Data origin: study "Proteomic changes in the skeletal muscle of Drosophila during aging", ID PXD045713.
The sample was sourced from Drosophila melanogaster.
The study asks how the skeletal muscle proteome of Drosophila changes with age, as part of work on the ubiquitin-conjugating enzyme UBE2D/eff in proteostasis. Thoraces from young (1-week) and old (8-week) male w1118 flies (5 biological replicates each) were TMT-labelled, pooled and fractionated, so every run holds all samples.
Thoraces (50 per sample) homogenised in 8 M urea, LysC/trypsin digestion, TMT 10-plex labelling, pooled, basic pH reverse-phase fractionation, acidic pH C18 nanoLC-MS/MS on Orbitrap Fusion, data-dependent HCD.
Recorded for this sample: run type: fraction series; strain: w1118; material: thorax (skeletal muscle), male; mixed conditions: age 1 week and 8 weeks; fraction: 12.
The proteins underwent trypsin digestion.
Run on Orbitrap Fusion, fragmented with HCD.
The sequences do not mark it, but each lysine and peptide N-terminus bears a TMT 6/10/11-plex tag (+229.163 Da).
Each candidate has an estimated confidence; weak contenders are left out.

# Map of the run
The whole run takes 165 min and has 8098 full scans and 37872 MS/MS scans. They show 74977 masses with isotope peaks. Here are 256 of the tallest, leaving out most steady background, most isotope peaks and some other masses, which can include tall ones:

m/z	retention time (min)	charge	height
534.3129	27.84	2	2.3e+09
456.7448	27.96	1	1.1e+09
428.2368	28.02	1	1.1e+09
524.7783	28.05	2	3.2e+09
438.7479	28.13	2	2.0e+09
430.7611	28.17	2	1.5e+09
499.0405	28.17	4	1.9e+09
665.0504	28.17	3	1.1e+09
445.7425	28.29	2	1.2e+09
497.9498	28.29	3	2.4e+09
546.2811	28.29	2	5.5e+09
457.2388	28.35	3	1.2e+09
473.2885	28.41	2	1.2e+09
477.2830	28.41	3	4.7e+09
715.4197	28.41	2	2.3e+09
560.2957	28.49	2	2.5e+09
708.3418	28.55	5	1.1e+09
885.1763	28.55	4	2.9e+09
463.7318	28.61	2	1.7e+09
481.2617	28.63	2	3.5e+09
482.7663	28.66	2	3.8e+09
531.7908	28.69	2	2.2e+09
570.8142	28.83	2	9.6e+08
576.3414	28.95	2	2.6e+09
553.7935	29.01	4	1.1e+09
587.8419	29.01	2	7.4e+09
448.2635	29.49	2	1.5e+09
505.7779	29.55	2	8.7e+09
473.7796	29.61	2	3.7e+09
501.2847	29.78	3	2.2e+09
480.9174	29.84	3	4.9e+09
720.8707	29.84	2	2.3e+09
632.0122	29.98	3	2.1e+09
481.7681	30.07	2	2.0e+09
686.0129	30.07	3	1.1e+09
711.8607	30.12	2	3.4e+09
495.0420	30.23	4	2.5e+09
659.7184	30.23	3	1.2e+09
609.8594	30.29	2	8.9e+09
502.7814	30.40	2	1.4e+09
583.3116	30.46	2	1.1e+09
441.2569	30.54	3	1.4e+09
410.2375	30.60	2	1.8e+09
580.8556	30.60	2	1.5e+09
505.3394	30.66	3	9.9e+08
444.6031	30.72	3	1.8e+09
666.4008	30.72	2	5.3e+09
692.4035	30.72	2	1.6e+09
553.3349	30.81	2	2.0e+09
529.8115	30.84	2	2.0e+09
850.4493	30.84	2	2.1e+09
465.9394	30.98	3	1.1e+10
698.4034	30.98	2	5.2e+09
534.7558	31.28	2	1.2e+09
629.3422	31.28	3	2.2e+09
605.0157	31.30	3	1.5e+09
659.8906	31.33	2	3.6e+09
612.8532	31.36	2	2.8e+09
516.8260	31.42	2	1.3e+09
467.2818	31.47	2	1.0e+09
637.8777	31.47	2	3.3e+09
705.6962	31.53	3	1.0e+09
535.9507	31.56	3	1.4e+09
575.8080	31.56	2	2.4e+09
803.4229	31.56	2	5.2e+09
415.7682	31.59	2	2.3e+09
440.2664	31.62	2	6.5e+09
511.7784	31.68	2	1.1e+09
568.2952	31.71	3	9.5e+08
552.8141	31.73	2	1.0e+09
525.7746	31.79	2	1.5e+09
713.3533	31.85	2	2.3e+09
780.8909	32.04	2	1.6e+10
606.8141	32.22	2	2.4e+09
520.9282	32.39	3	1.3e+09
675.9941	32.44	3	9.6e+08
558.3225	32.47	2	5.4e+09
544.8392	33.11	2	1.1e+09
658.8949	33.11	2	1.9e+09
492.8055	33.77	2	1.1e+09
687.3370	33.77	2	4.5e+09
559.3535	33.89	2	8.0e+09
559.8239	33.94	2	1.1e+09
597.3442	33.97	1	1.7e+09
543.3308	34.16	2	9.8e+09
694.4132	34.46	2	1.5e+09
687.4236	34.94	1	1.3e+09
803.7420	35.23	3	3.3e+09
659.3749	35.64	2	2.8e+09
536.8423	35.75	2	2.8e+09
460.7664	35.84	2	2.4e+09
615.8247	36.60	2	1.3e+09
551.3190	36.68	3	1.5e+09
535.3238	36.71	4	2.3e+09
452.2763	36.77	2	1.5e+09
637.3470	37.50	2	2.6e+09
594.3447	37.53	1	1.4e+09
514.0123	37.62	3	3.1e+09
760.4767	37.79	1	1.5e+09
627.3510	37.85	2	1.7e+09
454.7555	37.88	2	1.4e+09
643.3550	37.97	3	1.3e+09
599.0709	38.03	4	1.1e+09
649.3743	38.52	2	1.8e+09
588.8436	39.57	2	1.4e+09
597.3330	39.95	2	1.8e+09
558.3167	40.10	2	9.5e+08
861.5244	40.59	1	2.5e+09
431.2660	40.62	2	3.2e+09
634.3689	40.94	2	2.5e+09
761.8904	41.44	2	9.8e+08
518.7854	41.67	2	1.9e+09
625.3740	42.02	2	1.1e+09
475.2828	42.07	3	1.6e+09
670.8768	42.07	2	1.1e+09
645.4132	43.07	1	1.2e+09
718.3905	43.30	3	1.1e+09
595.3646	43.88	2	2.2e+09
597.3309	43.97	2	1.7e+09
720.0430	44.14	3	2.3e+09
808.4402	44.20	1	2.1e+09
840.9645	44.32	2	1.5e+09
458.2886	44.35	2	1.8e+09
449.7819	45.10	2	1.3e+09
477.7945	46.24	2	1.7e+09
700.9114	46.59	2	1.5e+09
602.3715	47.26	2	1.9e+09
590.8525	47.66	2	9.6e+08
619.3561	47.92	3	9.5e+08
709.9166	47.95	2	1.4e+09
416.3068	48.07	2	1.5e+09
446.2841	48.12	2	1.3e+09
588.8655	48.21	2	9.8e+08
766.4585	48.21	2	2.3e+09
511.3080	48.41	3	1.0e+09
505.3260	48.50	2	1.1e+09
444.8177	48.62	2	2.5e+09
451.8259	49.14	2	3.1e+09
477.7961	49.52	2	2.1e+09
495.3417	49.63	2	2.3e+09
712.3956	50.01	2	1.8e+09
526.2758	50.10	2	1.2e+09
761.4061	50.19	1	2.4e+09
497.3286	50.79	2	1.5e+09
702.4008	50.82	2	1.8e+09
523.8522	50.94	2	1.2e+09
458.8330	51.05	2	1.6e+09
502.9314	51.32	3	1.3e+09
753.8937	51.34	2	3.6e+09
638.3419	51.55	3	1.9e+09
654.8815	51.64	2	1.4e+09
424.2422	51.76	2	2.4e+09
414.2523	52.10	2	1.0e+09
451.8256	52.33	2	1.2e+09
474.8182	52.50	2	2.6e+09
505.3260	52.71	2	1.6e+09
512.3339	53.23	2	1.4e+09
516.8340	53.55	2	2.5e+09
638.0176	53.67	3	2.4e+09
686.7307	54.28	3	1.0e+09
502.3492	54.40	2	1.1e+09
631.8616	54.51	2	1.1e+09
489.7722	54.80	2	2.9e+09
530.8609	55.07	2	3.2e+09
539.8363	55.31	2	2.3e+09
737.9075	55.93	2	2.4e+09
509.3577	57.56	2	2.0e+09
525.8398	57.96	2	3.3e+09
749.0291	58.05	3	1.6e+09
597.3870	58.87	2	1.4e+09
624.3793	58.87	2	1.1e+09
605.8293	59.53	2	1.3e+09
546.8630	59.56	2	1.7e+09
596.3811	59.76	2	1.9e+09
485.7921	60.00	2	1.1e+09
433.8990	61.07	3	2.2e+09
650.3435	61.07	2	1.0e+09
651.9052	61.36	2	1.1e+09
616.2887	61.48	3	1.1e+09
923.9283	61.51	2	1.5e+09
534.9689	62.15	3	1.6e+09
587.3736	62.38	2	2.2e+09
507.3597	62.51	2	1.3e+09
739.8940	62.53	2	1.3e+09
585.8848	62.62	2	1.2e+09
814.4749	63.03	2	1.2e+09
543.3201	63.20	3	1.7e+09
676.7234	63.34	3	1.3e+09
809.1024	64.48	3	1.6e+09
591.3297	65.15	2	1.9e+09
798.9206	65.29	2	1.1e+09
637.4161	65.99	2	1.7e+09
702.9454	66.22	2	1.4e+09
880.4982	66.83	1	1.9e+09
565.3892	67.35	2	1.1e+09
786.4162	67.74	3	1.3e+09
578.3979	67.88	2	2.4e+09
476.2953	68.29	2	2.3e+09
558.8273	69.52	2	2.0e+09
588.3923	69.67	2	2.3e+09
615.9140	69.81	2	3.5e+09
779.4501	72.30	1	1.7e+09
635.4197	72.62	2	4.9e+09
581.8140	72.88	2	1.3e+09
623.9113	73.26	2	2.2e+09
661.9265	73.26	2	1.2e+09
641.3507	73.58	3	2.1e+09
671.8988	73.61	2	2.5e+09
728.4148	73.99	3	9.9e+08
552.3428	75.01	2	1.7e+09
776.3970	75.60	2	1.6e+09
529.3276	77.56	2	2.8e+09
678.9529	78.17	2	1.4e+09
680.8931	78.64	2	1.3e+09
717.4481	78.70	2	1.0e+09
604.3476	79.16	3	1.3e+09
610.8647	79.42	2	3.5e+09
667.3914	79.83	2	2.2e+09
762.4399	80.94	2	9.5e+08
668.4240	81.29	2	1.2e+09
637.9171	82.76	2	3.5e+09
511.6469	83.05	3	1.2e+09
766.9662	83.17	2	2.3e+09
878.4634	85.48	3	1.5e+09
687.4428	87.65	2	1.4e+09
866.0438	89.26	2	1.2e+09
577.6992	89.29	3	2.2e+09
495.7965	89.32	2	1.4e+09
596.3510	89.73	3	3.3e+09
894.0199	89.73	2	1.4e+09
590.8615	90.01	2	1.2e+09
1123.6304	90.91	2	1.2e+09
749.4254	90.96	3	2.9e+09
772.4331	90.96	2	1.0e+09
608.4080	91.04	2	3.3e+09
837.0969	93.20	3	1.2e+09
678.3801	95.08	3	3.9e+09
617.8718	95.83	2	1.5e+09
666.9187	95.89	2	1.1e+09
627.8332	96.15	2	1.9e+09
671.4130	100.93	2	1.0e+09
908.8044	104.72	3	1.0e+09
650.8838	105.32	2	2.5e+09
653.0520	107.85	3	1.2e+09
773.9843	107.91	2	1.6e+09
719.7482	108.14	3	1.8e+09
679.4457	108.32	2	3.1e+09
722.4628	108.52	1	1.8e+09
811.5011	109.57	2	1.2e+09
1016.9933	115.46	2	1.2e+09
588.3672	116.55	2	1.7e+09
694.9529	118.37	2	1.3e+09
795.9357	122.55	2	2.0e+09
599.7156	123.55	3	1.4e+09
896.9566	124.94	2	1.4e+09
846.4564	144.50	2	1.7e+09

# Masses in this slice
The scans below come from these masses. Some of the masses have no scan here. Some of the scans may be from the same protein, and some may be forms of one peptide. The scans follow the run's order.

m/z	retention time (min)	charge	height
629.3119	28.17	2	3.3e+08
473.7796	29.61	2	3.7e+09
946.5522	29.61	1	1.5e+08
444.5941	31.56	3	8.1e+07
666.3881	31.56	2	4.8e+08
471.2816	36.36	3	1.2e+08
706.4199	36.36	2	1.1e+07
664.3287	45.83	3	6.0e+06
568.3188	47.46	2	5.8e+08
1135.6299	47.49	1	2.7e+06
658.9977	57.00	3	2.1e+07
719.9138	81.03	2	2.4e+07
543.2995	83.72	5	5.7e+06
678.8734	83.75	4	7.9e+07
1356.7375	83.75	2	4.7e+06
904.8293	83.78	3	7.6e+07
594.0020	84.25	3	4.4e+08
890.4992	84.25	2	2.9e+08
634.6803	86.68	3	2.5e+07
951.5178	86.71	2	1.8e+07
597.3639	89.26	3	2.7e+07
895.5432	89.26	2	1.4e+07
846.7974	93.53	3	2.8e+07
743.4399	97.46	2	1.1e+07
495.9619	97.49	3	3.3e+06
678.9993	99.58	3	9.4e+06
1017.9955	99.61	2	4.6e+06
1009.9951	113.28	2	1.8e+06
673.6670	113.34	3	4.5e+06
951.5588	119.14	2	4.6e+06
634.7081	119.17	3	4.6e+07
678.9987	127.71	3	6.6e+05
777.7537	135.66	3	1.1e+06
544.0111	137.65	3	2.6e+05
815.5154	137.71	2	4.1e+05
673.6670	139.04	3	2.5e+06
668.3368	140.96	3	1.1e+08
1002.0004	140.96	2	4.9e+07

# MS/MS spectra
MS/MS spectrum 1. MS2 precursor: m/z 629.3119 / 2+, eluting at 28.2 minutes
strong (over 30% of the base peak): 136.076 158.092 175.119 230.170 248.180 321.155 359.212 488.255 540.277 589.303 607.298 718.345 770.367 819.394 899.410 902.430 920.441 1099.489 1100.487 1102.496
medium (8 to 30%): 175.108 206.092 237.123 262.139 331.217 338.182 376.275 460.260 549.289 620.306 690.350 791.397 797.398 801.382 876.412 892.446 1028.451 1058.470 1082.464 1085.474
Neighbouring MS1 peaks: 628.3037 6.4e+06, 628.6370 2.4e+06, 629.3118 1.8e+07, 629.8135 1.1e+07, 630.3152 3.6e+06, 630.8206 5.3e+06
Peak labels: {"y1": 175.119, "y2": 338.182, "y4": 540.277, "y6": 770.367, "y7": 899.410, "b1": 359.212, "b2": 488.255, "b3": 589.303, "b4": 718.345, "b5": 819.394, "b6": 920.441, "y1-NH3": 158.092, "y2-NH3": 321.155, "b5-H2O": 801.382, "b6-H2O": 902.430, "a1": 331.217, "a2": 460.260, "a4": 690.350, "a5": 791.397, "a6": 892.446, "p-H2O(2+)": 620.306, "imm(Y)": 136.076, "cleaved tag": 230.170}
Sequence: EETETTYR
ID confidence: 99%
Protein: Titin (sls, Q9I7U4)

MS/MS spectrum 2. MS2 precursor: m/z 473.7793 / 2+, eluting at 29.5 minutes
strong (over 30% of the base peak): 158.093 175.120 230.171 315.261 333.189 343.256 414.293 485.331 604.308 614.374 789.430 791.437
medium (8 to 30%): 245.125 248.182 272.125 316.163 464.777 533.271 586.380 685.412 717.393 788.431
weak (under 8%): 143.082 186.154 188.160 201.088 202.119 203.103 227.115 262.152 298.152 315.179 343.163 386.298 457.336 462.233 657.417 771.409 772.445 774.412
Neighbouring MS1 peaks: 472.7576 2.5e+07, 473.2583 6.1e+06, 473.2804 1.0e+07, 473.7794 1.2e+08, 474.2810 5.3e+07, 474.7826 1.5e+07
Peak labels: {"y1": 175.120, "y2": 262.152, "y3": 333.189, "y4": 462.233, "y5": 533.271, "y6": 604.308, "b1": 343.256, "b2": 414.293, "b3": 485.331, "b4": 614.374, "b5": 685.412, "b6": 772.445, "y1-NH3": 158.093, "y2-NH3": 245.125, "y3-H2O": 315.179, "y3-NH3": 316.163, "a1": 315.261, "a2": 386.298, "a3": 457.336, "a4": 586.380, "a5": 657.417, "p-H2O(2+)": 464.777, "internal-AA": 143.082, "internal-AE": 201.088, "internal-AAE": 272.125, "internal-AAEA": 343.163, "cleaved tag": 230.171}
Sequence: IAAEASR
ID confidence: 99%
Protein: Histone H2B (His2B, P02283)

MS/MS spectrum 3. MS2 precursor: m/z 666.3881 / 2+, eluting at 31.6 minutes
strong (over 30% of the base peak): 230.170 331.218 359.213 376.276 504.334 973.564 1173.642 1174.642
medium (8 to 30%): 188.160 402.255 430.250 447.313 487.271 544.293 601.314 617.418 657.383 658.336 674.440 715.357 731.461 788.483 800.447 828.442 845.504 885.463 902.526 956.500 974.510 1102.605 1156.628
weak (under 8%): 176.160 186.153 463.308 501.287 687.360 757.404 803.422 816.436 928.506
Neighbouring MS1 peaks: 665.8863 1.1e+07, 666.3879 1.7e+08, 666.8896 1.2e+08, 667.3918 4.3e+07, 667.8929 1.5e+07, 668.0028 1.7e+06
Peak labels: {"y1": 376.276, "y2": 447.313, "y3": 504.334, "y4": 617.418, "y5": 674.440, "y6": 731.461, "y7": 788.483, "y8": 845.504, "y9": 902.526, "y10": 973.564, "b1": 359.213, "b2": 430.250, "b3": 487.271, "b4": 544.293, "b5": 601.314, "b6": 658.336, "b7": 715.357, "b8": 828.442, "b9": 885.463, "b10": 956.500, "a1": 331.218, "a2": 402.255, "a7": 687.360, "a8": 800.447, "a10": 928.506, "p-H2O(2+)": 657.383, "cleaved tag": 230.170}
Sequence: EAGGGGGLGAK
ID confidence: 99%
Protein: Ubiquinone biosynthesis protein COQ9, mitochondrial (Coq9, Q8MKN0)

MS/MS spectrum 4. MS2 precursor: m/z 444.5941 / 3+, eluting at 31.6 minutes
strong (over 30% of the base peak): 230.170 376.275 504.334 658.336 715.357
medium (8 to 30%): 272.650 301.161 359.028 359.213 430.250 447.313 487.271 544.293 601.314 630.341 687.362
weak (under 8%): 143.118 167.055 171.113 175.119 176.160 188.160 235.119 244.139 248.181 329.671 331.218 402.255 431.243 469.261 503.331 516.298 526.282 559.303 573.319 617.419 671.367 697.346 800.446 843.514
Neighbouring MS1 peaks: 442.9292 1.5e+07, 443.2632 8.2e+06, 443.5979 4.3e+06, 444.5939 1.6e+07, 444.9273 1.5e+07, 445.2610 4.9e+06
The same neutral mass as scan 3, at another charge and at about the same time. Recurring here: that scan's b4, b5, b6, b7, y1, y2, y3 and y4.
Peak labels: {"y1": 376.275, "y2": 447.313, "y3": 504.334, "y4": 617.419, "b1": 359.213, "b2": 430.250, "b3": 487.271, "b4": 544.293, "b5": 601.314, "b6": 658.336, "b7": 715.357, "b3-H2O": 469.261, "b4-H2O": 526.282, "b7-H2O": 697.346, "a1": 331.218, "a2": 402.255, "a4": 516.298, "a5": 573.319, "a6": 630.341, "a7": 687.362, "internal-GL-CO": 143.118, "internal-GL": 171.113, "cleaved tag": 230.170}
Sequence: EAGGGGGLGAK
ID confidence: 99%
Protein: Ubiquinone biosynthesis protein COQ9, mitochondrial (Coq9, Q8MKN0)

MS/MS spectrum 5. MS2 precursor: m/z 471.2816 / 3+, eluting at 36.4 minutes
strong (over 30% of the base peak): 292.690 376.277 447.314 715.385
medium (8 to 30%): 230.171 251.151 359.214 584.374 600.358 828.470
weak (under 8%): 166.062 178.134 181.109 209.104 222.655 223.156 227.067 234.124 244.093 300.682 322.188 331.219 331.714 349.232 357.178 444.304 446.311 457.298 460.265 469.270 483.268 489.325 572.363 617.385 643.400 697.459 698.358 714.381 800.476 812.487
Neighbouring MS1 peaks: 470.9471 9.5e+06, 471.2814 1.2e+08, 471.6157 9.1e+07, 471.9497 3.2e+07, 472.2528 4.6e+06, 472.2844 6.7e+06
Peak labels: {"y1": 376.277, "y2": 447.314, "y3": 584.374, "y3(2+)": 292.690, "y4": 697.459, "y4(2+)": 349.232, "y5": 812.487, "b1": 359.214, "b3": 600.358, "b4": 715.385, "b5": 828.470, "b6(2+)": 483.268, "b4-NH3": 698.358, "a1": 331.219, "a2": 444.304, "a3": 572.363, "a5": 800.476, "internal-HA-CO": 181.109, "internal-HA": 209.104, "internal-LH-CO": 223.156, "internal-QD": 244.093, "internal-LH": 251.151, "internal-LHA": 322.188, "internal-IQD": 357.178, "cleaved tag": 230.171}
Sequence: EIQDLHAK
ID confidence: 99%
Protein: Protein hook (hook, Q24185)

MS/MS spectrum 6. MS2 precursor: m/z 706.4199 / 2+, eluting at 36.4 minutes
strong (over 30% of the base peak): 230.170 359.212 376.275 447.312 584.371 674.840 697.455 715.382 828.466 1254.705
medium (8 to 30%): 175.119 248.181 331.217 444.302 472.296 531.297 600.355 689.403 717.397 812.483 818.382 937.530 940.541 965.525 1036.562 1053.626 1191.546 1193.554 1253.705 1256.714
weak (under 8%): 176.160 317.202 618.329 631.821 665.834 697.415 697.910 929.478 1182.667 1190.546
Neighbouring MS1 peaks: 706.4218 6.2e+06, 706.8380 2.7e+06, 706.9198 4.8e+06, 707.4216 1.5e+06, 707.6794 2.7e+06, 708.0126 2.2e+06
Same neutral mass as scan 5, at another charge and at about the same time. Shared peaks include scan 5's b3, b4, b5, y1, y2, y3, y4 and y5.
Peak labels: {"y1": 376.275, "y2": 447.312, "y3": 584.371, "y4": 697.455, "y5": 812.483, "y6": 940.541, "y7": 1053.626, "b1": 359.212, "b2": 472.296, "b3": 600.355, "b4": 715.382, "b5": 828.466, "b6": 965.525, "b7": 1036.562, "a1": 331.217, "a2": 444.302, "a6": 937.530, "p-H2O(2+)": 697.415, "p-NH3(2+)": 697.910, "cleaved tag": 230.170}
Sequence: EIQDLHAK
ID confidence: 99%
Protein: Protein hook (hook, Q24185)

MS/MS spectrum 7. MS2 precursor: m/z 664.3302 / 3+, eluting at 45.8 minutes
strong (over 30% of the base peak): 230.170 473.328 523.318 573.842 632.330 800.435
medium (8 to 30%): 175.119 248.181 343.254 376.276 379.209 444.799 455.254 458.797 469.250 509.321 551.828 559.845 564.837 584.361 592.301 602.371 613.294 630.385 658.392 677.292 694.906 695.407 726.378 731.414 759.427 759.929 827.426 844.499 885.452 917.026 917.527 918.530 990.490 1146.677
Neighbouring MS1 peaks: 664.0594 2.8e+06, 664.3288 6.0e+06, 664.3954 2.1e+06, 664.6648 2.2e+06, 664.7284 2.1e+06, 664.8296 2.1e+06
Peak labels: {"y1": 175.119, "y5": 677.292, "b1": 343.254, "b6": 800.435, "b7(2+)": 469.250, "y5-CH4SO": 613.294, "y6-CH4SO": 726.378, "y7-CH4SO": 827.426, "y8-CH4SO": 990.490, "b9-H2O(2+)": 592.301, "cleaved tag": 230.170}
Sequence: LPESSGHYTLPEEM(+15.99)R
ID confidence: 90%
Protein: MIP03207p (CT39356, Q9VG88)

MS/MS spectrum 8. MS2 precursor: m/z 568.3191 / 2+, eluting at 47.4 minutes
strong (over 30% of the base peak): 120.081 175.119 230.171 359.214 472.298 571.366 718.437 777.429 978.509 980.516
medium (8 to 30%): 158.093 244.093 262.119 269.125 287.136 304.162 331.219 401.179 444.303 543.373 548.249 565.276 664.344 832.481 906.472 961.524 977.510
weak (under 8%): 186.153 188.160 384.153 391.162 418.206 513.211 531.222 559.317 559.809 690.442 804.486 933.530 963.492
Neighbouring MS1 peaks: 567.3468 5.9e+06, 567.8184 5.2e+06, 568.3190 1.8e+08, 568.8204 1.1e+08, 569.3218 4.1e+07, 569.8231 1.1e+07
Peak labels: {"y1": 175.119, "y2": 304.162, "y3": 418.206, "y4": 565.276, "y5": 664.344, "y6": 777.429, "b1": 359.214, "b2": 472.298, "b3": 571.366, "b4": 718.437, "b5": 832.481, "b6": 961.524, "y1-NH3": 158.093, "y2-NH3": 287.136, "y3-NH3": 401.179, "y4-NH3": 548.249, "a1": 331.219, "a2": 444.303, "a3": 543.373, "a4": 690.442, "a5": 804.486, "a6": 933.530, "p-H2O(2+)": 559.317, "p-NH3(2+)": 559.809, "internal-NE": 244.093, "internal-FN": 262.119, "internal-FNE": 391.162, "imm(F)": 120.081, "cleaved tag": 230.171}
Sequence: EIVFNER
ID confidence: 99%
Protein: Titin (sls, Q9I7U4)

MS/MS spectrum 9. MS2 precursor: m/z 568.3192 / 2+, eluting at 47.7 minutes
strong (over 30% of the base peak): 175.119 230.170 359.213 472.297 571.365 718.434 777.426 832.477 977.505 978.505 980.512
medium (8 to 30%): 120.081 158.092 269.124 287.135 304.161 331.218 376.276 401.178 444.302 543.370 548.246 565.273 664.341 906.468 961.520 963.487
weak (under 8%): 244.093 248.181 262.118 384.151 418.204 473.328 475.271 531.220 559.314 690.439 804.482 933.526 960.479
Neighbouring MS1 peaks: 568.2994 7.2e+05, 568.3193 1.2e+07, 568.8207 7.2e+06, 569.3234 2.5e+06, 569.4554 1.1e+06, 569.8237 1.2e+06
The same precursor as scan 8 and at about the same time. The peaks in common include scan 8's b5, b6, y1, y2, y3, y4, y5 and y6.
Peak labels: {"y1": 175.119, "y2": 304.161, "y3": 418.204, "y4": 565.273, "y5": 664.341, "y6": 777.426, "b1": 359.213, "b2": 472.297, "b3": 571.365, "b4": 718.434, "b5": 832.477, "b6": 961.520, "y1-NH3": 158.092, "y2-NH3": 287.135, "y3-NH3": 401.178, "y4-NH3": 548.246, "a1": 331.218, "a2": 444.302, "a3": 543.370, "a4": 690.439, "a5": 804.482, "a6": 933.526, "p-H2O(2+)": 559.314, "internal-NE": 244.093, "internal-FN": 262.118, "imm(F)": 120.081, "cleaved tag": 230.170}
Sequence: EIVFNER
ID confidence: 99%
Protein: Titin (sls, Q9I7U4)

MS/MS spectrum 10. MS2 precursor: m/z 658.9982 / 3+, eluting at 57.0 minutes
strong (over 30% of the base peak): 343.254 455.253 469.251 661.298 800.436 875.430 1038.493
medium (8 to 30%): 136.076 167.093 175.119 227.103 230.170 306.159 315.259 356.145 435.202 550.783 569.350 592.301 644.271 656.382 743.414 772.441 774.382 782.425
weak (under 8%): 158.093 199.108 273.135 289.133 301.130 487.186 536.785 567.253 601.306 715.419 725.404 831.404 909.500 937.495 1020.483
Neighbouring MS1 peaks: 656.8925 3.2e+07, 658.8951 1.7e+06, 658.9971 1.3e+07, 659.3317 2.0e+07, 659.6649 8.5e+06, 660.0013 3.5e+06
Relative to scan 7, this peptide measures about 16.00 Da lighter. Recurring here: scan 7's b1, b6, b7(2+) and y1. Shifted by that mass: that scan's y5 to 661.298.
Peak labels: {"y1": 175.119, "y2": 306.159, "y3": 435.202, "y5": 661.298, "y6": 774.382, "y7": 875.430, "y8": 1038.493, "b1": 343.254, "b3": 569.350, "b4": 656.382, "b5": 743.414, "b6": 800.436, "b7": 937.495, "b7(2+)": 469.251, "b8(2+)": 550.783, "b9(2+)": 601.306, "y1-NH3": 158.093, "y2-NH3": 289.133, "y5-NH3": 644.271, "y8-H2O": 1020.483, "b5-H2O": 725.404, "b6-H2O": 782.425, "b9-H2O(2+)": 592.301, "a1": 315.259, "a5": 715.419, "a6": 772.441, "a7": 909.500, "internal-PE-CO": 199.108, "internal-PE": 227.103, "internal-HY-CO": 273.135, "internal-HY": 301.130, "internal-PEE": 356.145, "internal-PEEM": 487.186, "imm(Y)": 136.076, "cleaved tag": 230.170}
Sequence: LPESSGHYTLPEEMR
ID confidence: 99%
Protein: MIP03207p (CT39356, Q9VG88)

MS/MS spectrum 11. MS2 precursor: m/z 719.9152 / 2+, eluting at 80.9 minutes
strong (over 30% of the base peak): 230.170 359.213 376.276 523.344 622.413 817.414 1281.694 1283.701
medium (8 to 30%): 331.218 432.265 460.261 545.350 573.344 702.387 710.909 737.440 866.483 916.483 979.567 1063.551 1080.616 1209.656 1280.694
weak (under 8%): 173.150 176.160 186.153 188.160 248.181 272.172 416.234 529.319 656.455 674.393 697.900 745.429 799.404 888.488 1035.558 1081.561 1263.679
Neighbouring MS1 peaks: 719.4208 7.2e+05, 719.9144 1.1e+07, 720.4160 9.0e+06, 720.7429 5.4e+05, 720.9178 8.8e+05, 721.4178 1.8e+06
Peak labels: {"y1": 376.276, "y2": 523.344, "y3": 622.413, "y4": 737.440, "y5": 866.483, "y6": 979.567, "y7": 1080.616, "b1": 359.213, "b2": 460.261, "b3": 573.344, "b4": 702.387, "b5": 817.414, "b6": 916.483, "b7": 1063.551, "b5-H2O": 799.404, "a1": 331.218, "a2": 432.265, "a3": 545.350, "a4": 674.393, "a6": 888.488, "a7": 1035.558, "p-H2O(2+)": 710.909, "cleaved tag": 230.170}
Sequence: ETLEDVFK
ID confidence: 99%
Protein: Vacuolar protein sorting-associated protein 45 (Vps45, Q9VHB5)

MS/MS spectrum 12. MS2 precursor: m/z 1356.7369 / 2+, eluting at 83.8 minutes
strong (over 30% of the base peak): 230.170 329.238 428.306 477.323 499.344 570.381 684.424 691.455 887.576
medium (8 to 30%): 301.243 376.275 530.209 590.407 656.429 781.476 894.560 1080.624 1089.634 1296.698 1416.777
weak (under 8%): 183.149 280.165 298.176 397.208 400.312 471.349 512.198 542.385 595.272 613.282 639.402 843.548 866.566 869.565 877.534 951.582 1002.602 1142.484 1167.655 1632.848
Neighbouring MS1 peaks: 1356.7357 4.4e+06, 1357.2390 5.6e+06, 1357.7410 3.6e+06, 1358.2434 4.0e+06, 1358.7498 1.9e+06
Peak labels: {"y1": 376.275, "y2": 477.323, "y3": 590.407, "y4": 691.455, "y6": 887.576, "y7": 1002.602, "y8": 1089.634, "y11": 1416.777, "y13": 1632.848, "b1": 329.238, "b2": 428.306, "b3": 499.344, "b4": 570.381, "b5": 684.424, "b6": 781.476, "b7": 894.560, "b8": 951.582, "b9": 1080.624, "b10": 1167.655, "b11": 1296.698, "y6-H2O": 869.565, "b7-NH3": 877.534, "a1": 301.243, "a2": 400.312, "a3": 471.349, "a4": 542.385, "a5": 656.429, "a7": 866.566, "internal-PVT-H2O": 280.165, "internal-PVT": 298.176, "internal-PIGE": 397.208, "internal-PTESD": 530.209, "internal-PIGESE": 613.282, "cleaved tag": 230.170}
Sequence: VVAANPIGESEPTESDPVTITK
ID confidence: 99%
Protein: Titin (sls, Q9I7U4)

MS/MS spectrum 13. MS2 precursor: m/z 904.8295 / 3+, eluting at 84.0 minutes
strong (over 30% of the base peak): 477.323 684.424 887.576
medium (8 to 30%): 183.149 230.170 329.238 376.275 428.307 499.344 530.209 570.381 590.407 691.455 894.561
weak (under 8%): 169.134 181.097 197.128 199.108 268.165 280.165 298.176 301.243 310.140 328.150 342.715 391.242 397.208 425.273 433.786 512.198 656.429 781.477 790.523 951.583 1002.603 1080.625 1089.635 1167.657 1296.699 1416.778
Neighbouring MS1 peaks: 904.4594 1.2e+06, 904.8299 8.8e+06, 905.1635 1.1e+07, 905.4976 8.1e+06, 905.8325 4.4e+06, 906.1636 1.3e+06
Same neutral mass as scan 12, at another charge and at about the same time. The peaks in common include scan 12's y1, y2, y3, y4, y6, y7, y8 and y11.
Peak labels: {"y1": 376.275, "y2": 477.323, "y3": 590.407, "y4": 691.455, "y5": 790.523, "y6": 887.576, "y7": 1002.603, "y8": 1089.635, "y11": 1416.778, "b1": 329.238, "b2": 428.307, "b3": 499.344, "b4": 570.381, "b5": 684.424, "b6": 781.477, "b7": 894.561, "b8": 951.583, "b9": 1080.625, "b10": 1167.657, "b11": 1296.699, "a1": 301.243, "a5": 656.429, "internal-PV-CO": 169.134, "internal-PT-H2O": 181.097, "internal-PV": 197.128, "internal-PT": 199.108, "internal-PIG": 268.165, "internal-PVT-H2O": 280.165, "internal-PVT": 298.176, "internal-EPT-H2O": 310.140, "internal-EPT": 328.150, "internal-PIGE": 397.208, "internal-PTESD": 530.209, "cleaved tag": 230.170}
Sequence: VVAANPIGESEPTESDPVTITK
ID confidence: 99%
Protein: Titin (sls, Q9I7U4)

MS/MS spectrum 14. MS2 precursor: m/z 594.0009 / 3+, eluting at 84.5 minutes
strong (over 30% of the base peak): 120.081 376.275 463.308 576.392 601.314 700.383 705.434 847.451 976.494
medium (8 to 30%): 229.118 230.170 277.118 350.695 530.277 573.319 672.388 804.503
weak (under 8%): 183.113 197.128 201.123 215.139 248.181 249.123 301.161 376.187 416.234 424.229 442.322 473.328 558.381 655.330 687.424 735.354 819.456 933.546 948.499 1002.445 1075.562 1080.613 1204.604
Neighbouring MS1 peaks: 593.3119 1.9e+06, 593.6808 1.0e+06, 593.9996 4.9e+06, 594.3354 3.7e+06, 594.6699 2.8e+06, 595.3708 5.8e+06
Peak labels: {"y1": 376.275, "y2": 463.308, "y3": 576.392, "y4": 705.434, "y5": 804.503, "y6": 933.546, "y7": 1080.613, "b2": 416.234, "b3": 530.277, "b4": 601.314, "b5": 700.383, "b6": 847.451, "b7": 976.494, "b8": 1075.562, "b9": 1204.604, "y3-H2O": 558.381, "y4-H2O": 687.424, "a4": 573.319, "a5": 672.388, "a6": 819.456, "a7": 948.499, "internal-LS-H2O": 183.113, "internal-LS": 201.123, "internal-EV": 229.118, "internal-FE-CO": 249.123, "internal-FE": 277.118, "internal-VFE": 376.187, "imm(F)": 120.081, "cleaved tag": 230.170}
Sequence: GENAVFEVELSK
ID confidence: 99%
Protein: Titin (sls, Q9I7U4)

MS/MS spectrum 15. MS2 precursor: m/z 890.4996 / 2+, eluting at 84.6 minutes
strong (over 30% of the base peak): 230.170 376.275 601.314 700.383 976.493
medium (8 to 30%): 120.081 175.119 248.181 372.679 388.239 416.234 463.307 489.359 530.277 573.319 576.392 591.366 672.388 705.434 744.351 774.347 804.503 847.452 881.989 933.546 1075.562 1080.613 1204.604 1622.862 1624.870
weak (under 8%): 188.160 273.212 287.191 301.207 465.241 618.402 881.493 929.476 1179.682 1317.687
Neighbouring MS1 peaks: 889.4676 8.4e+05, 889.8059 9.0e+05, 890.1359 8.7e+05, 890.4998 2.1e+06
Same neutral mass as scan 14, at another charge and at about the same time. Recurring here: that scan's b9, y1, y2, y3, y4, y5, y6 and y7.
Peak labels: {"y1": 376.275, "y2": 463.307, "y3": 576.392, "y4": 705.434, "y5": 804.503, "y6": 933.546, "y7": 1080.613, "y8": 1179.682, "b1": 287.191, "b2": 416.234, "b3": 530.277, "b4": 601.314, "b5": 700.383, "b6": 847.452, "b7": 976.493, "b8": 1075.562, "b9": 1204.604, "b10": 1317.687, "a2": 388.239, "a4": 573.319, "a5": 672.388, "p-H2O(2+)": 881.493, "p-NH3(2+)": 881.989, "imm(F)": 120.081, "cleaved tag": 230.170}
Sequence: GENAVFEVELSK
ID confidence: 99%
Protein: Titin (sls, Q9I7U4)

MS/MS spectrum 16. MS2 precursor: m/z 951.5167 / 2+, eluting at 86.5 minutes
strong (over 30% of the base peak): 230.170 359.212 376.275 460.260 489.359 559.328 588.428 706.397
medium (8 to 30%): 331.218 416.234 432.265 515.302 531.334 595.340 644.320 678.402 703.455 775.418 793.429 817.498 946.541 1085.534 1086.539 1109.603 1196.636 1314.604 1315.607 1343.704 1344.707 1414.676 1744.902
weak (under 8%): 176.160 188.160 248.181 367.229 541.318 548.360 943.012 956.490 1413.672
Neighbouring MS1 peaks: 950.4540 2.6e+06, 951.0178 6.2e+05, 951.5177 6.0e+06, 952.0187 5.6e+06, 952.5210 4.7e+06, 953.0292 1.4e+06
Peak labels: {"y1": 376.275, "y2": 489.359, "y3": 588.428, "y4": 703.455, "y5": 817.498, "y6": 946.541, "y7": 1109.603, "y8": 1196.636, "y9": 1343.704, "b1": 359.212, "b2": 460.260, "b3": 559.328, "b4": 706.397, "b5": 793.429, "b6": 956.490, "b7": 1085.534, "b9": 1314.604, "b10": 1413.672, "b3-H2O": 541.318, "b5-H2O": 775.418, "a1": 331.218, "a2": 432.265, "a3": 531.334, "a4": 678.402, "cleaved tag": 230.170, "b7 M+1": 1086.539, "b9 M+1": 1315.607, "y9 M+1": 1344.707, "b10 M+1": 1414.676}
Sequence: ETVFSYENDVLK
ID confidence: 99%
Protein: Mrj, isoform E (mrj, A8DYF7)

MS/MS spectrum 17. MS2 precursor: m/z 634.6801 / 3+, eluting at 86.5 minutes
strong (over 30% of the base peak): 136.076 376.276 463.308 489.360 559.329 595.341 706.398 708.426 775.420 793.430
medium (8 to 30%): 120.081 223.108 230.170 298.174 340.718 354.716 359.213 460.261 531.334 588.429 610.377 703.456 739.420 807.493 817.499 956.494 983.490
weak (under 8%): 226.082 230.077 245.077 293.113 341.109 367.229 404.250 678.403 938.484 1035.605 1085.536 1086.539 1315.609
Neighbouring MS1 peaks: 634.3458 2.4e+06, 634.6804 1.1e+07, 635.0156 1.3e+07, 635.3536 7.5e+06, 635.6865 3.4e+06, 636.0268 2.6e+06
Same neutral mass as scan 16, at another charge and at about the same time. Shared peaks include that scan's b5, b6, b7, y1, y2, y3, y4 and y5.
Peak labels: {"y1": 376.276, "y2": 489.360, "y3": 588.429, "y4": 703.456, "y5": 817.499, "b1": 359.213, "b2": 460.261, "b3": 559.329, "b4": 706.398, "b5": 793.430, "b6": 956.494, "b7": 1085.536, "b5-H2O": 775.420, "b6-H2O": 938.484, "a3": 531.334, "a4": 678.403, "internal-ND": 230.077, "internal-YE": 293.113, "imm(F)": 120.081, "imm(Y)": 136.076, "cleaved tag": 230.170, "b7 M+1": 1086.539}
Sequence: ETVFSYENDVLK
ID confidence: 99%
Protein: Mrj, isoform E (mrj, A8DYF7)
Probably co-isolated: HLDIVIDEEFSK (3+), giving y2 463.308, b3 595.341, y3 610.377, b4 708.426, y4 739.420, b5 807.493, y6 983.490, b7 1035.605

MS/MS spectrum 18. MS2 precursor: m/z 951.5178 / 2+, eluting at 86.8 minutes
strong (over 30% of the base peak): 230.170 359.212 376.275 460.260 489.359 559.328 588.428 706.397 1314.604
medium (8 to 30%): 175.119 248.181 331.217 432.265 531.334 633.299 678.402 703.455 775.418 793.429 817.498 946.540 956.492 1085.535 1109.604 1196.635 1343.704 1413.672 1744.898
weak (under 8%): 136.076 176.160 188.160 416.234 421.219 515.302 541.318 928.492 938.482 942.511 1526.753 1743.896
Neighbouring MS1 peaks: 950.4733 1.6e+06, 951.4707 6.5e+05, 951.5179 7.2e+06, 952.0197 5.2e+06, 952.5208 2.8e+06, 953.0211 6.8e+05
Same precursor as scan 16 and at about the same time. Shared peaks include that scan's y2, y3, y4, y5, y6, y7, y8 and y9.
Peak labels: {"y1": 376.275, "y2": 489.359, "y3": 588.428, "y4": 703.455, "y5": 817.498, "y6": 946.540, "y7": 1109.604, "y8": 1196.635, "y9": 1343.704, "b1": 359.212, "b2": 460.260, "b3": 559.328, "b4": 706.397, "b5": 793.429, "b6": 956.492, "b7": 1085.535, "b9": 1314.604, "b10": 1413.672, "b11": 1526.753, "b3-H2O": 541.318, "b5-H2O": 775.418, "b6-H2O": 938.482, "a1": 331.217, "a2": 432.265, "a3": 531.334, "a4": 678.402, "a6": 928.492, "p-H2O(2+)": 942.511, "imm(Y)": 136.076, "cleaved tag": 230.170}
Sequence: ETVFSYENDVLK
ID confidence: 99%
Protein: Mrj, isoform E (mrj, A8DYF7)

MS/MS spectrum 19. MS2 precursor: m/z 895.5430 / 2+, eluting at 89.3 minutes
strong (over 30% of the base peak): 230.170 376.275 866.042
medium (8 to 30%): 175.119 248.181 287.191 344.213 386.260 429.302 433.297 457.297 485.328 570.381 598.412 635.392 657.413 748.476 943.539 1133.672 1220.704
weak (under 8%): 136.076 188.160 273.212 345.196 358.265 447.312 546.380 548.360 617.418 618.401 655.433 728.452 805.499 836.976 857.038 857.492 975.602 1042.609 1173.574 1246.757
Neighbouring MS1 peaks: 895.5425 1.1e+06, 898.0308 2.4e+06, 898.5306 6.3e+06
Peak labels: {"y1": 376.275, "y2": 447.312, "y3": 548.360, "y4": 635.392, "y5": 748.476, "y9": 1133.672, "y10": 1220.704, "b1": 344.213, "b2": 457.297, "b3": 570.381, "b4": 657.413, "b5": 728.452, "b7": 943.539, "b8": 1042.609, "y1-H2O": 358.265, "a2": 429.302, "cleaved tag": 230.170}
Sequence: NLISATNVLSTAK
ID confidence: 99%
Protein: AT31531p (Liprin-beta, Q9VU88)

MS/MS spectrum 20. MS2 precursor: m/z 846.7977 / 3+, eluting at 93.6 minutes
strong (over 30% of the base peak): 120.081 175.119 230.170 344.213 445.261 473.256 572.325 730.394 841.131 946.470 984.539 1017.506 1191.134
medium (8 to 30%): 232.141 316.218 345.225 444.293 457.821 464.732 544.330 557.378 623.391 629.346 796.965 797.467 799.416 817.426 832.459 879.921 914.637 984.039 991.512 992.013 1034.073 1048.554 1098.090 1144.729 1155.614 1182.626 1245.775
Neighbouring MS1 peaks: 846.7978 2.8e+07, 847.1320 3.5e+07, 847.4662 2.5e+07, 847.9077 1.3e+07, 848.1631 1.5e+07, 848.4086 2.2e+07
Peak labels: {"y1": 175.119, "y2": 232.141, "y3": 345.225, "y4": 444.293, "y5": 557.378, "y6": 914.637, "y6(2+)": 457.821, "y8": 1144.729, "y9": 1245.775, "y9(2+)": 623.391, "y12(2+)": 796.965, "y16(2+)": 984.039, "y18(2+)": 1098.090, "b1": 344.213, "b2": 473.256, "b3": 572.325, "b4": 629.346, "b5": 730.394, "b6": 817.426, "b7": 946.470, "b8": 1017.506, "b14(2+)": 991.512, "b6-H2O": 799.416, "a1": 316.218, "a2": 445.261, "a3": 544.330, "p-NH3(3+)": 841.131, "imm(F)": 120.081, "cleaved tag": 230.170, "y12(2+) M+1": 797.467, "b14(2+) M+1": 992.013}
Sequence: NEVGTSEAFETTEKIVLGR
ID confidence: 99%
Protein: Titin (sls, Q9I7U4)

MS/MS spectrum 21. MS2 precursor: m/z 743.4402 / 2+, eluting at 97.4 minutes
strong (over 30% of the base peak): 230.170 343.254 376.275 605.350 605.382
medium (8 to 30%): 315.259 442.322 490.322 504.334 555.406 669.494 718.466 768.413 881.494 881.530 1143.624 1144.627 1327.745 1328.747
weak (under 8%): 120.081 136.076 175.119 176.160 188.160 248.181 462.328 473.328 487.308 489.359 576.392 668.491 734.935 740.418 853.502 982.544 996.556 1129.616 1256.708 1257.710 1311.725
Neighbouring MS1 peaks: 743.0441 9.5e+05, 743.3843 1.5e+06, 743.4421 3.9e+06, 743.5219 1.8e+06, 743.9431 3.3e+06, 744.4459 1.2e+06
Peak labels: {"y1": 376.275, "y2": 504.334, "y3": 605.382, "y4": 718.466, "y5": 881.530, "y6": 996.556, "y7": 1143.624, "b1": 343.254, "b2": 490.322, "b3": 605.350, "b4": 768.413, "b5": 881.494, "b6": 982.544, "y2-NH3": 487.308, "a1": 315.259, "a2": 462.328, "a4": 740.418, "a5": 853.502, "imm(F)": 120.081, "imm(Y)": 136.076, "cleaved tag": 230.170, "y7 M+1": 1144.627}
Sequence: LFDYITQK
ID confidence: 99%
Protein: FACT complex subunit Ssrp1 (Ssrp, Q05344)

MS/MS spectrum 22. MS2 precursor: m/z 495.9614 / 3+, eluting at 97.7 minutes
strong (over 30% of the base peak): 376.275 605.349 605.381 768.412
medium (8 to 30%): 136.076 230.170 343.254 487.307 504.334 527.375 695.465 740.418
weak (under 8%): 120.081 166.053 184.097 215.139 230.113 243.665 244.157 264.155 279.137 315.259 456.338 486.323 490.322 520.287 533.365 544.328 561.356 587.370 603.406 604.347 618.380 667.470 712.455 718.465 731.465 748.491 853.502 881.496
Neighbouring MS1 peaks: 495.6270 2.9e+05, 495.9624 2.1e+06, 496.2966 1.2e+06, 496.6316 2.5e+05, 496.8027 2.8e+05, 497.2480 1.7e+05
Same neutral mass as scan 21, at another charge and at about the same time. Recurring here: scan 21's b2, b3, b4, b5, y1, y2, y3 and y4.
Peak labels: {"y1": 376.275, "y2": 504.334, "y3": 605.381, "y4": 718.465, "b1": 343.254, "b2": 490.322, "b3": 605.349, "b4": 768.412, "b5": 881.496, "y2-H2O": 486.323, "y2-NH3": 487.307, "y2-NH3(2+)": 244.157, "y3-H2O": 587.370, "a1": 315.259, "a4": 740.418, "a5": 853.502, "internal-IT": 215.139, "internal-TQ": 230.113, "imm(F)": 120.081, "imm(Y)": 136.076, "cleaved tag": 230.170}
Sequence: LFDYITQK
ID confidence: 99%
Protein: FACT complex subunit Ssrp1 (Ssrp, Q05344)

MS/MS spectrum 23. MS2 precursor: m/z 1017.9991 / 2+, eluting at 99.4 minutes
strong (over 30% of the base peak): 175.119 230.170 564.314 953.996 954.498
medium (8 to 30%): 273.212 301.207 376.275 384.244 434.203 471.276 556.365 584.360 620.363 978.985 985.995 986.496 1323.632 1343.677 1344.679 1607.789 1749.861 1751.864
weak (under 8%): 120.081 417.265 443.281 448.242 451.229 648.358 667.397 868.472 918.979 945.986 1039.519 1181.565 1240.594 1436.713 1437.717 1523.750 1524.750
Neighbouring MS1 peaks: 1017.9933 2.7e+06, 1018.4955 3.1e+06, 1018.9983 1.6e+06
Peak labels: {"y1": 175.119, "y3": 451.229, "y4": 564.314, "y8": 1039.519, "y10": 1240.594, "b1": 301.207, "b2": 448.242, "b4": 648.358, "y3-NH3": 434.203, "y11-CH4SO": 1323.632, "y12-CH4SO": 1436.713, "y13-CH4SO": 1523.750, "b2-CH4SO": 384.244, "b3-CH4SO": 471.276, "b4-CH4SO": 584.360, "a1": 273.212, "a4": 620.363, "p-CH4SO(2+)": 985.995, "imm(F)": 120.081, "cleaved tag": 230.170, "p-CH4SO(2+) M+1": 986.496, "y12-CH4SO M+1": 1437.717, "y13-CH4SO M+1": 1524.750}
Sequence: AM(+15.99)SIM(+15.99)NSFVNDIFER
ID confidence: 99%
Protein: Histone H2B (His2B, P02283)

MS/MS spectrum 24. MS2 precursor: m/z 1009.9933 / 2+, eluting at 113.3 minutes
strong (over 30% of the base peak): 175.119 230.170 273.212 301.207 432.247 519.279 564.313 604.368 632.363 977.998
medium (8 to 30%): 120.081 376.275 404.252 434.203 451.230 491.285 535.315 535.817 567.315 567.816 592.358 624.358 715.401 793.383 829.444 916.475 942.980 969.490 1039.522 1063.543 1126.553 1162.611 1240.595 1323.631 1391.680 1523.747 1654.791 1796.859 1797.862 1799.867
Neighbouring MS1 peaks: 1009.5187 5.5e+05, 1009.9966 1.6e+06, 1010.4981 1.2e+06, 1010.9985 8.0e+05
Relative to scan 23, this peptide measures about 16.01 Da lighter. Shared peaks include that scan's b1, y1, y3, y4, y8 and y10.
Peak labels: {"y1": 175.119, "y3": 451.230, "y4": 564.313, "y6": 793.383, "y8": 1039.522, "y9": 1126.553, "y10": 1240.595, "b1": 301.207, "b2": 432.247, "b3": 519.279, "b4": 632.363, "y3-NH3": 434.203, "y13-CH4SO": 1523.747, "y14-CH4SO": 1654.791, "b5-CH4SO": 715.401, "b6-CH4SO": 829.444, "b7-CH4SO": 916.475, "b8-CH4SO": 1063.543, "b9-CH4SO": 1162.611, "b10-NH3": 1323.631, "b11-CH4SO": 1391.680, "a1": 273.212, "a2": 404.252, "a3": 491.285, "a4": 604.368, "p-CH4SO(2+)": 977.998, "imm(F)": 120.081, "cleaved tag": 230.170}
Sequence: AMSIM(+15.99)NSFVNDIFER
ID confidence: 99%
Protein: Histone H2B (His2B, P02283)

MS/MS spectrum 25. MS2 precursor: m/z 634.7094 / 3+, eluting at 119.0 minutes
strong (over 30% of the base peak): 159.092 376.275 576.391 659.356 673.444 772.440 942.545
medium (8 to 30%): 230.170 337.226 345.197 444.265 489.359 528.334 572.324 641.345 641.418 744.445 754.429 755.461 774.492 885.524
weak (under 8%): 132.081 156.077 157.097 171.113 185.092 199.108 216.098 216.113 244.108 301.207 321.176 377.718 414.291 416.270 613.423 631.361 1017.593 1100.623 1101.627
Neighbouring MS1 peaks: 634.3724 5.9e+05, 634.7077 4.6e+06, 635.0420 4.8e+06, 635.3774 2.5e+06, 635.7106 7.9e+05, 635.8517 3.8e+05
Peak labels: {"y1": 376.275, "y2": 489.359, "y3": 576.391, "y4": 673.444, "y4(2+)": 337.226, "y5": 774.492, "y7": 1017.593, "b1": 345.197, "b2": 444.265, "b3": 572.324, "b4": 659.356, "b5": 772.440, "b6": 885.524, "b7": 942.545, "b4-H2O": 641.345, "b5-H2O": 754.429, "a2": 416.270, "a4": 631.361, "a5": 744.445, "internal-PS-CO": 157.097, "internal-LG": 171.113, "internal-PS": 185.092, "internal-TP": 199.108, "internal-QS": 216.098, "internal-GW-CO": 216.113, "internal-GW": 244.108, "imm(W)": 159.092, "cleaved tag": 230.170}
Sequence: DVQSILGWTPSLK
ID confidence: 99%
Protein: Cytoplasmic aconitate hydratase (Irp-1A, O76934)

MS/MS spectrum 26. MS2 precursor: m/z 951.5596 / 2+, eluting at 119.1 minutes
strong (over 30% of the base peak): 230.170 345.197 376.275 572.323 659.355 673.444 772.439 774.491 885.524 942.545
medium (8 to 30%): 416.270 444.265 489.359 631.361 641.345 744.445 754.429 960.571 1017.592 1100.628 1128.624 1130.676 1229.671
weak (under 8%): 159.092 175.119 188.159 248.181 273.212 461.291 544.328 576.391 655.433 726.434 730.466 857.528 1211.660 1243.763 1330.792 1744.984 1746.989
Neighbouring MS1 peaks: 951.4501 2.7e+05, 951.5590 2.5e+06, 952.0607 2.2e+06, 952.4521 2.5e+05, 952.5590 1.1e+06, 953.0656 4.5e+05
The same neutral mass as scan 25, in a different charge state and at about the same time. Shared peaks include that scan's b6, b7, y1, y2, y3, y4, y5 and y7.
Peak labels: {"y1": 376.275, "y2": 489.359, "y3": 576.391, "y4": 673.444, "y5": 774.491, "y6": 960.571, "y7": 1017.592, "y8": 1130.676, "y9": 1243.763, "y10": 1330.792, "b1": 345.197, "b2": 444.265, "b3": 572.323, "b4": 659.355, "b5": 772.439, "b6": 885.524, "b7": 942.545, "b8": 1128.624, "b9": 1229.671, "y4-H2O": 655.433, "b4-H2O": 641.345, "b5-H2O": 754.429, "b9-H2O": 1211.660, "a2": 416.270, "a3": 544.328, "a4": 631.361, "a5": 744.445, "a6": 857.528, "a8": 1100.628, "imm(W)": 159.092, "cleaved tag": 230.170}
Sequence: DVQSILGWTPSLK
ID confidence: 99%
Protein: Cytoplasmic aconitate hydratase (Irp-1A, O76934)

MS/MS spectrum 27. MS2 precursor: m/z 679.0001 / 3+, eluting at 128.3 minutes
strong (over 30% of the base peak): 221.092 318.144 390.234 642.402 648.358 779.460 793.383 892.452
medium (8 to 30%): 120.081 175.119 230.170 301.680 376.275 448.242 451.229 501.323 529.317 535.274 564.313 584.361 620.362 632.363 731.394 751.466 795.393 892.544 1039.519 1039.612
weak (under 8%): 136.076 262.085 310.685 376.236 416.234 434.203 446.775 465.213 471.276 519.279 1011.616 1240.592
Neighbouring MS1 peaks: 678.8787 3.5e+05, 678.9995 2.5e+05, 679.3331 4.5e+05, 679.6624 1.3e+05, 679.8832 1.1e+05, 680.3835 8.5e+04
The same neutral mass as scan 23, in a different charge state, but 29 min later. The peaks in common include that scan's b2, b4, y1, y3, y4, y8 and y10.
Peak labels: {"y1": 175.119, "y3": 451.229, "y4": 564.313, "y6": 793.383, "y7": 892.452, "y8": 1039.519, "y10": 1240.592, "b2": 448.242, "b3": 535.274, "b4": 648.358, "b5": 795.393, "y3-NH3": 434.203, "b3-CH4SO": 471.276, "b4-CH4SO": 584.361, "b5-CH4SO": 731.394, "a4": 620.362, "imm(F)": 120.081, "cleaved tag": 230.170}
Sequence: AM(+15.99)SIM(+15.99)NSFVNDIFER
ID confidence: 99%
Protein: Histone H2B (His2B, P02283)

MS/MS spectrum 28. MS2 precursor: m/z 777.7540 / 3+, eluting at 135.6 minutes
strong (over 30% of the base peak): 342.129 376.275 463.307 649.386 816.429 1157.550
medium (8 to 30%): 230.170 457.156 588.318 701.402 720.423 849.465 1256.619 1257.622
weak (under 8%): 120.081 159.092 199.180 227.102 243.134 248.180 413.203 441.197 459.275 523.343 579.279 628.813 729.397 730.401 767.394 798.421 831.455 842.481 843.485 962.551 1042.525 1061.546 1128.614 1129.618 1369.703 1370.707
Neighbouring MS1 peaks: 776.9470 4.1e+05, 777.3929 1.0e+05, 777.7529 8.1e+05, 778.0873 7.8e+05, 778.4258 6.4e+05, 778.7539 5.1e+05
Peak labels: {"y1": 376.275, "y2": 463.307, "y3": 649.386, "y4": 720.423, "y5": 849.465, "y6": 962.551, "b2": 459.275, "b3": 588.318, "b4": 701.402, "b5": 816.429, "b7": 1042.525, "b8": 1157.550, "b9": 1256.619, "b10": 1369.703, "y5-H2O": 831.455, "b5-H2O": 798.421, "internal-PE": 227.102, "internal-EL": 243.134, "internal-DPE": 342.129, "internal-PEDV": 441.197, "internal-DPED": 457.156, "imm(W)": 159.092, "cleaved tag": 230.170, "b9 M+1": 1257.622, "b10 M+1": 1370.707}
Sequence: TQELDPEDVLLEAWSK
ID confidence: 99%
Protein: MIP03207p (CT39356, Q9VG88)

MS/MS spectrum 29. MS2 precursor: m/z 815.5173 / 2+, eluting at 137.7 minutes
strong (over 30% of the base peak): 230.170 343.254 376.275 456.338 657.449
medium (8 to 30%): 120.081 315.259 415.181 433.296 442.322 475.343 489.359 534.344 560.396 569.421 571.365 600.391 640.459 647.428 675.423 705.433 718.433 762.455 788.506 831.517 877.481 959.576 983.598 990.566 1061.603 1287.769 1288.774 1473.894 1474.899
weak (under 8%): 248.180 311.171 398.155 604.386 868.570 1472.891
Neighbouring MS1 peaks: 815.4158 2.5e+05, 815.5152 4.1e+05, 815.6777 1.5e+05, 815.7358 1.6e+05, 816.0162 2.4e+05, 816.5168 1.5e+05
Peak labels: {"y1": 376.275, "y2": 433.296, "y3": 534.344, "y4": 647.428, "y5": 762.455, "y6": 877.481, "y7": 990.566, "y8": 1061.603, "y10": 1287.769, "b1": 343.254, "b2": 456.338, "b3": 569.421, "b4": 640.459, "b6": 868.570, "b7": 983.598, "a1": 315.259, "internal-AIDD": 415.181, "cleaved tag": 230.170, "y10 M+1": 1288.774}
Sequence: ILLAIDDLTGK
ID confidence: 99%
Protein: AT31531p (Liprin-beta, Q9VU88)

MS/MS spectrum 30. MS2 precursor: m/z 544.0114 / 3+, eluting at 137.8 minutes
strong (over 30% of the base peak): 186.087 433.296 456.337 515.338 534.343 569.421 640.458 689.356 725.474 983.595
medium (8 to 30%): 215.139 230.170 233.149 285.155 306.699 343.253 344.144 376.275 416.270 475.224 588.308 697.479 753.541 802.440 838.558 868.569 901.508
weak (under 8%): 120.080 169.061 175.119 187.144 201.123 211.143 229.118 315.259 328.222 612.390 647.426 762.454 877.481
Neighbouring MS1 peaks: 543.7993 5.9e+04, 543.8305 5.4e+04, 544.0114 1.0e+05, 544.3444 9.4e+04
The same neutral mass as scan 29, in a different charge state and at about the same time. Shared peaks include that scan's b6, b7, y1, y2, y3, y4, y5 and y6.
Peak labels: {"y1": 376.275, "y2": 433.296, "y3": 534.343, "y4": 647.426, "y5": 762.454, "y6": 877.481, "b1": 343.253, "b2": 456.337, "b3": 569.421, "b4": 640.458, "b5": 753.541, "b6": 868.569, "b7": 983.595, "y2-NH3": 416.270, "a1": 315.259, "internal-LT-CO": 187.144, "internal-ID-CO": 201.123, "internal-LT": 215.139, "internal-ID": 229.118, "internal-IDD": 344.144, "cleaved tag": 230.170}
Sequence: ILLAIDDLTGK
ID confidence: 99%
Protein: AT31531p (Liprin-beta, Q9VU88)

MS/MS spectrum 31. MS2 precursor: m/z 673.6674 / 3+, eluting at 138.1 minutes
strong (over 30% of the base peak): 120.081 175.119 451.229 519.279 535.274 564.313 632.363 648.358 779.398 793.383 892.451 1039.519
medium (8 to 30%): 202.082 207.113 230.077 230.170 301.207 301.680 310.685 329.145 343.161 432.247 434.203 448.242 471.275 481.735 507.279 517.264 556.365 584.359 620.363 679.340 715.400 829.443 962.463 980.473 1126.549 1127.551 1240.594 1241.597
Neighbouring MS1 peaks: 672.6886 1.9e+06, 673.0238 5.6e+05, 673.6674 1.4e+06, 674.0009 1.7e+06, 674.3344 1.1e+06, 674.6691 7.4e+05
The same neutral mass as scan 24, at another charge, but 25 min later. A modification may sit on another residue here, which would move the fragments between the two sites. Shared peaks include scan 24's b1, y1, y3, y4, y6, y8, y9 and y10.
Peak labels: {"y1": 175.119, "y3": 451.229, "y4": 564.313, "y5": 679.340, "y6": 793.383, "y7": 892.451, "y8": 1039.519, "y9": 1126.549, "y10": 1240.594, "b1": 301.207, "b2": 448.242, "b3": 535.274, "b4": 648.358, "b5": 779.398, "b7": 980.473, "b8": 1127.551, "y3-NH3": 434.203, "b3-CH4SO": 471.275, "b3-H2O": 517.264, "b4-CH4SO": 584.359, "b5-CH4SO": 715.400, "b6-CH4SO": 829.443, "b7-H2O": 962.463, "a3": 507.279, "a4": 620.363, "internal-NS": 202.082, "internal-ND": 230.077, "internal-VND": 329.145, "internal-NDI": 343.161, "imm(F)": 120.081, "cleaved tag": 230.170, "y10 M+1": 1241.597}
Sequence: AM(+15.99)SIMNSFVNDIFER
ID confidence: 85%
Lower-ranked matches: AMSIM(+15.99)NSFVNDIFER (10%)
The fragments leave the site open.
Protein: Histone H2B (His2B, P02283)

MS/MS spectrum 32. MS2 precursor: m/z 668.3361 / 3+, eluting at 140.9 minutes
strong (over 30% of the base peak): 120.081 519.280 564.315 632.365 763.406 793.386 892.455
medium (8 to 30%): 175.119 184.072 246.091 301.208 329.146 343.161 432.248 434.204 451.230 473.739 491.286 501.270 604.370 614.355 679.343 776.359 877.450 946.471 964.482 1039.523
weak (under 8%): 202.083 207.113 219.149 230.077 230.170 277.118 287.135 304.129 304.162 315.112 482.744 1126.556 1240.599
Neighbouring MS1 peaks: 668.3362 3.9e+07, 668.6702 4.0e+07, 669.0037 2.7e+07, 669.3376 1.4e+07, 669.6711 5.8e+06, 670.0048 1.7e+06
Relative to scan 24, the neutral mass is about 15.99 Da lighter. Shared peaks include that scan's b4, y1, y3, y4, y6, y8, y9 and y10.
Peak labels: {"y1": 175.119, "y2": 304.162, "y3": 451.230, "y4": 564.315, "y5": 679.343, "y6": 793.386, "y7": 892.455, "y8": 1039.523, "y9": 1126.556, "y10": 1240.599, "b1": 301.208, "b2": 432.248, "b3": 519.280, "b4": 632.365, "b5": 763.406, "b6": 877.450, "b7": 964.482, "y2-NH3": 287.135, "y3-NH3": 434.204, "y6-NH3": 776.359, "b3-H2O": 501.270, "b4-H2O": 614.355, "b7-H2O": 946.471, "a3": 491.286, "a4": 604.370, "internal-NS-H2O": 184.072, "internal-NS": 202.083, "internal-ND": 230.077, "internal-MN": 246.091, "internal-FE": 277.118, "internal-VND": 329.146, "internal-NDI": 343.161, "imm(F)": 120.081, "cleaved tag": 230.170}
Sequence: AMSIMNSFVNDIFER
ID confidence: 99%
Protein: Histone H2B (His2B, P02283)

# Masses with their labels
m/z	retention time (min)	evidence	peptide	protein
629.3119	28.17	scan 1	EETETTYR	sls
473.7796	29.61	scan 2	IAAEASR	His2B
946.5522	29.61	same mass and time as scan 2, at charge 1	IAAEASR	His2B
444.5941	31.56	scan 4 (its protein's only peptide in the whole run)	EAGGGGGLGAK	Coq9 (rests on one peptide)
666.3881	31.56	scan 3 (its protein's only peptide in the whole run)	EAGGGGGLGAK	Coq9 (rests on one peptide)
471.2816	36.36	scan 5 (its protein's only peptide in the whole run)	EIQDLHAK	hook (rests on one peptide)
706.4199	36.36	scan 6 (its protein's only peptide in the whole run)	EIQDLHAK	hook (rests on one peptide)
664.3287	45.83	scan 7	LPESSGHYTLPEEM(+15.99)R	MIP03207p (Q9VG88)
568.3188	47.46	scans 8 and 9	EIVFNER	sls
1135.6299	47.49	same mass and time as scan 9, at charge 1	EIVFNER	sls
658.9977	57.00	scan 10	LPESSGHYTLPEEMR	MIP03207p (Q9VG88)
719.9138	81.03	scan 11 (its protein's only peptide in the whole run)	ETLEDVFK	Vps45 (rests on one peptide)
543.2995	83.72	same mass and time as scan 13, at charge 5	VVAANPIGESEPTESDPVTITK	sls
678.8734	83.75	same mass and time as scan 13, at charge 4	VVAANPIGESEPTESDPVTITK	sls
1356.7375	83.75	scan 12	VVAANPIGESEPTESDPVTITK	sls
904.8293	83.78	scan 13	VVAANPIGESEPTESDPVTITK	sls
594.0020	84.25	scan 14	GENAVFEVELSK	sls
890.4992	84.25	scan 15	GENAVFEVELSK	sls
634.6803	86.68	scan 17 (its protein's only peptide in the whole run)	ETVFSYENDVLK	mrj (rests on one peptide)
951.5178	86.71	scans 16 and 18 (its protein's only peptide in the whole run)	ETVFSYENDVLK	mrj (rests on one peptide)
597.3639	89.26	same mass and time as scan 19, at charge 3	NLISATNVLSTAK	Liprin-beta
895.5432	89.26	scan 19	NLISATNVLSTAK	Liprin-beta
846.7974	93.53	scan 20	NEVGTSEAFETTEKIVLGR	sls
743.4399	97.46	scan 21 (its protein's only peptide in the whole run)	LFDYITQK	Ssrp (rests on one peptide)
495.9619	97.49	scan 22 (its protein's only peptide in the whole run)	LFDYITQK	Ssrp (rests on one peptide)
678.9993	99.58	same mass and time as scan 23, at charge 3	AM(+15.99)SIM(+15.99)NSFVNDIFER	His2B
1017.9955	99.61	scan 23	AM(+15.99)SIM(+15.99)NSFVNDIFER	His2B
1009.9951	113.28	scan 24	AMSIM(+15.99)NSFVNDIFER	His2B
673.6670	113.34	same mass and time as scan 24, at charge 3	AMSIM(+15.99)NSFVNDIFER	His2B
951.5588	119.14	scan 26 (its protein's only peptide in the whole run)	DVQSILGWTPSLK	Irp-1A (rests on one peptide)
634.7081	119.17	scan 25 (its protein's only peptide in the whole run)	DVQSILGWTPSLK	Irp-1A (rests on one peptide)
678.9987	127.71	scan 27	AM(+15.99)SIM(+15.99)NSFVNDIFER	His2B
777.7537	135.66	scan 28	TQELDPEDVLLEAWSK	MIP03207p (Q9VG88)
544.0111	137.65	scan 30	ILLAIDDLTGK	Liprin-beta
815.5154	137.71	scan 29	ILLAIDDLTGK	Liprin-beta
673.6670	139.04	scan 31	AM(+15.99)SIMNSFVNDIFER (site uncertain)	His2B
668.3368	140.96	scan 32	AMSIMNSFVNDIFER	His2B
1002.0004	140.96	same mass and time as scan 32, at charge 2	AMSIMNSFVNDIFER	His2B

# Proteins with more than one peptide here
- Scans 1, 8, 9, 12, 13, 14, 15 and 20: 5 peptides of Titin (sls, Q9I7U4). These scans cover residues 17111-17122, 17135-17141, 17732-17753, 17799-17806 and 17837-17855 of its 18141 residues.
- Scans 2, 23, 24, 27, 31 and 32: 2 peptides of Histone H2B (His2B, P02283). These scans cover residues 56-77 of its 123 residues.
- Scans 7, 10 and 28: 2 peptides of MIP03207p (CT39356, Q9VG88). These scans cover residues 54-68 and 146-161 of its 230 residues.
- Scans 19, 29 and 30: 2 peptides of AT31531p (Liprin-beta, Q9VU88). These scans cover residues 47-59 and 416-426 of its 680 residues.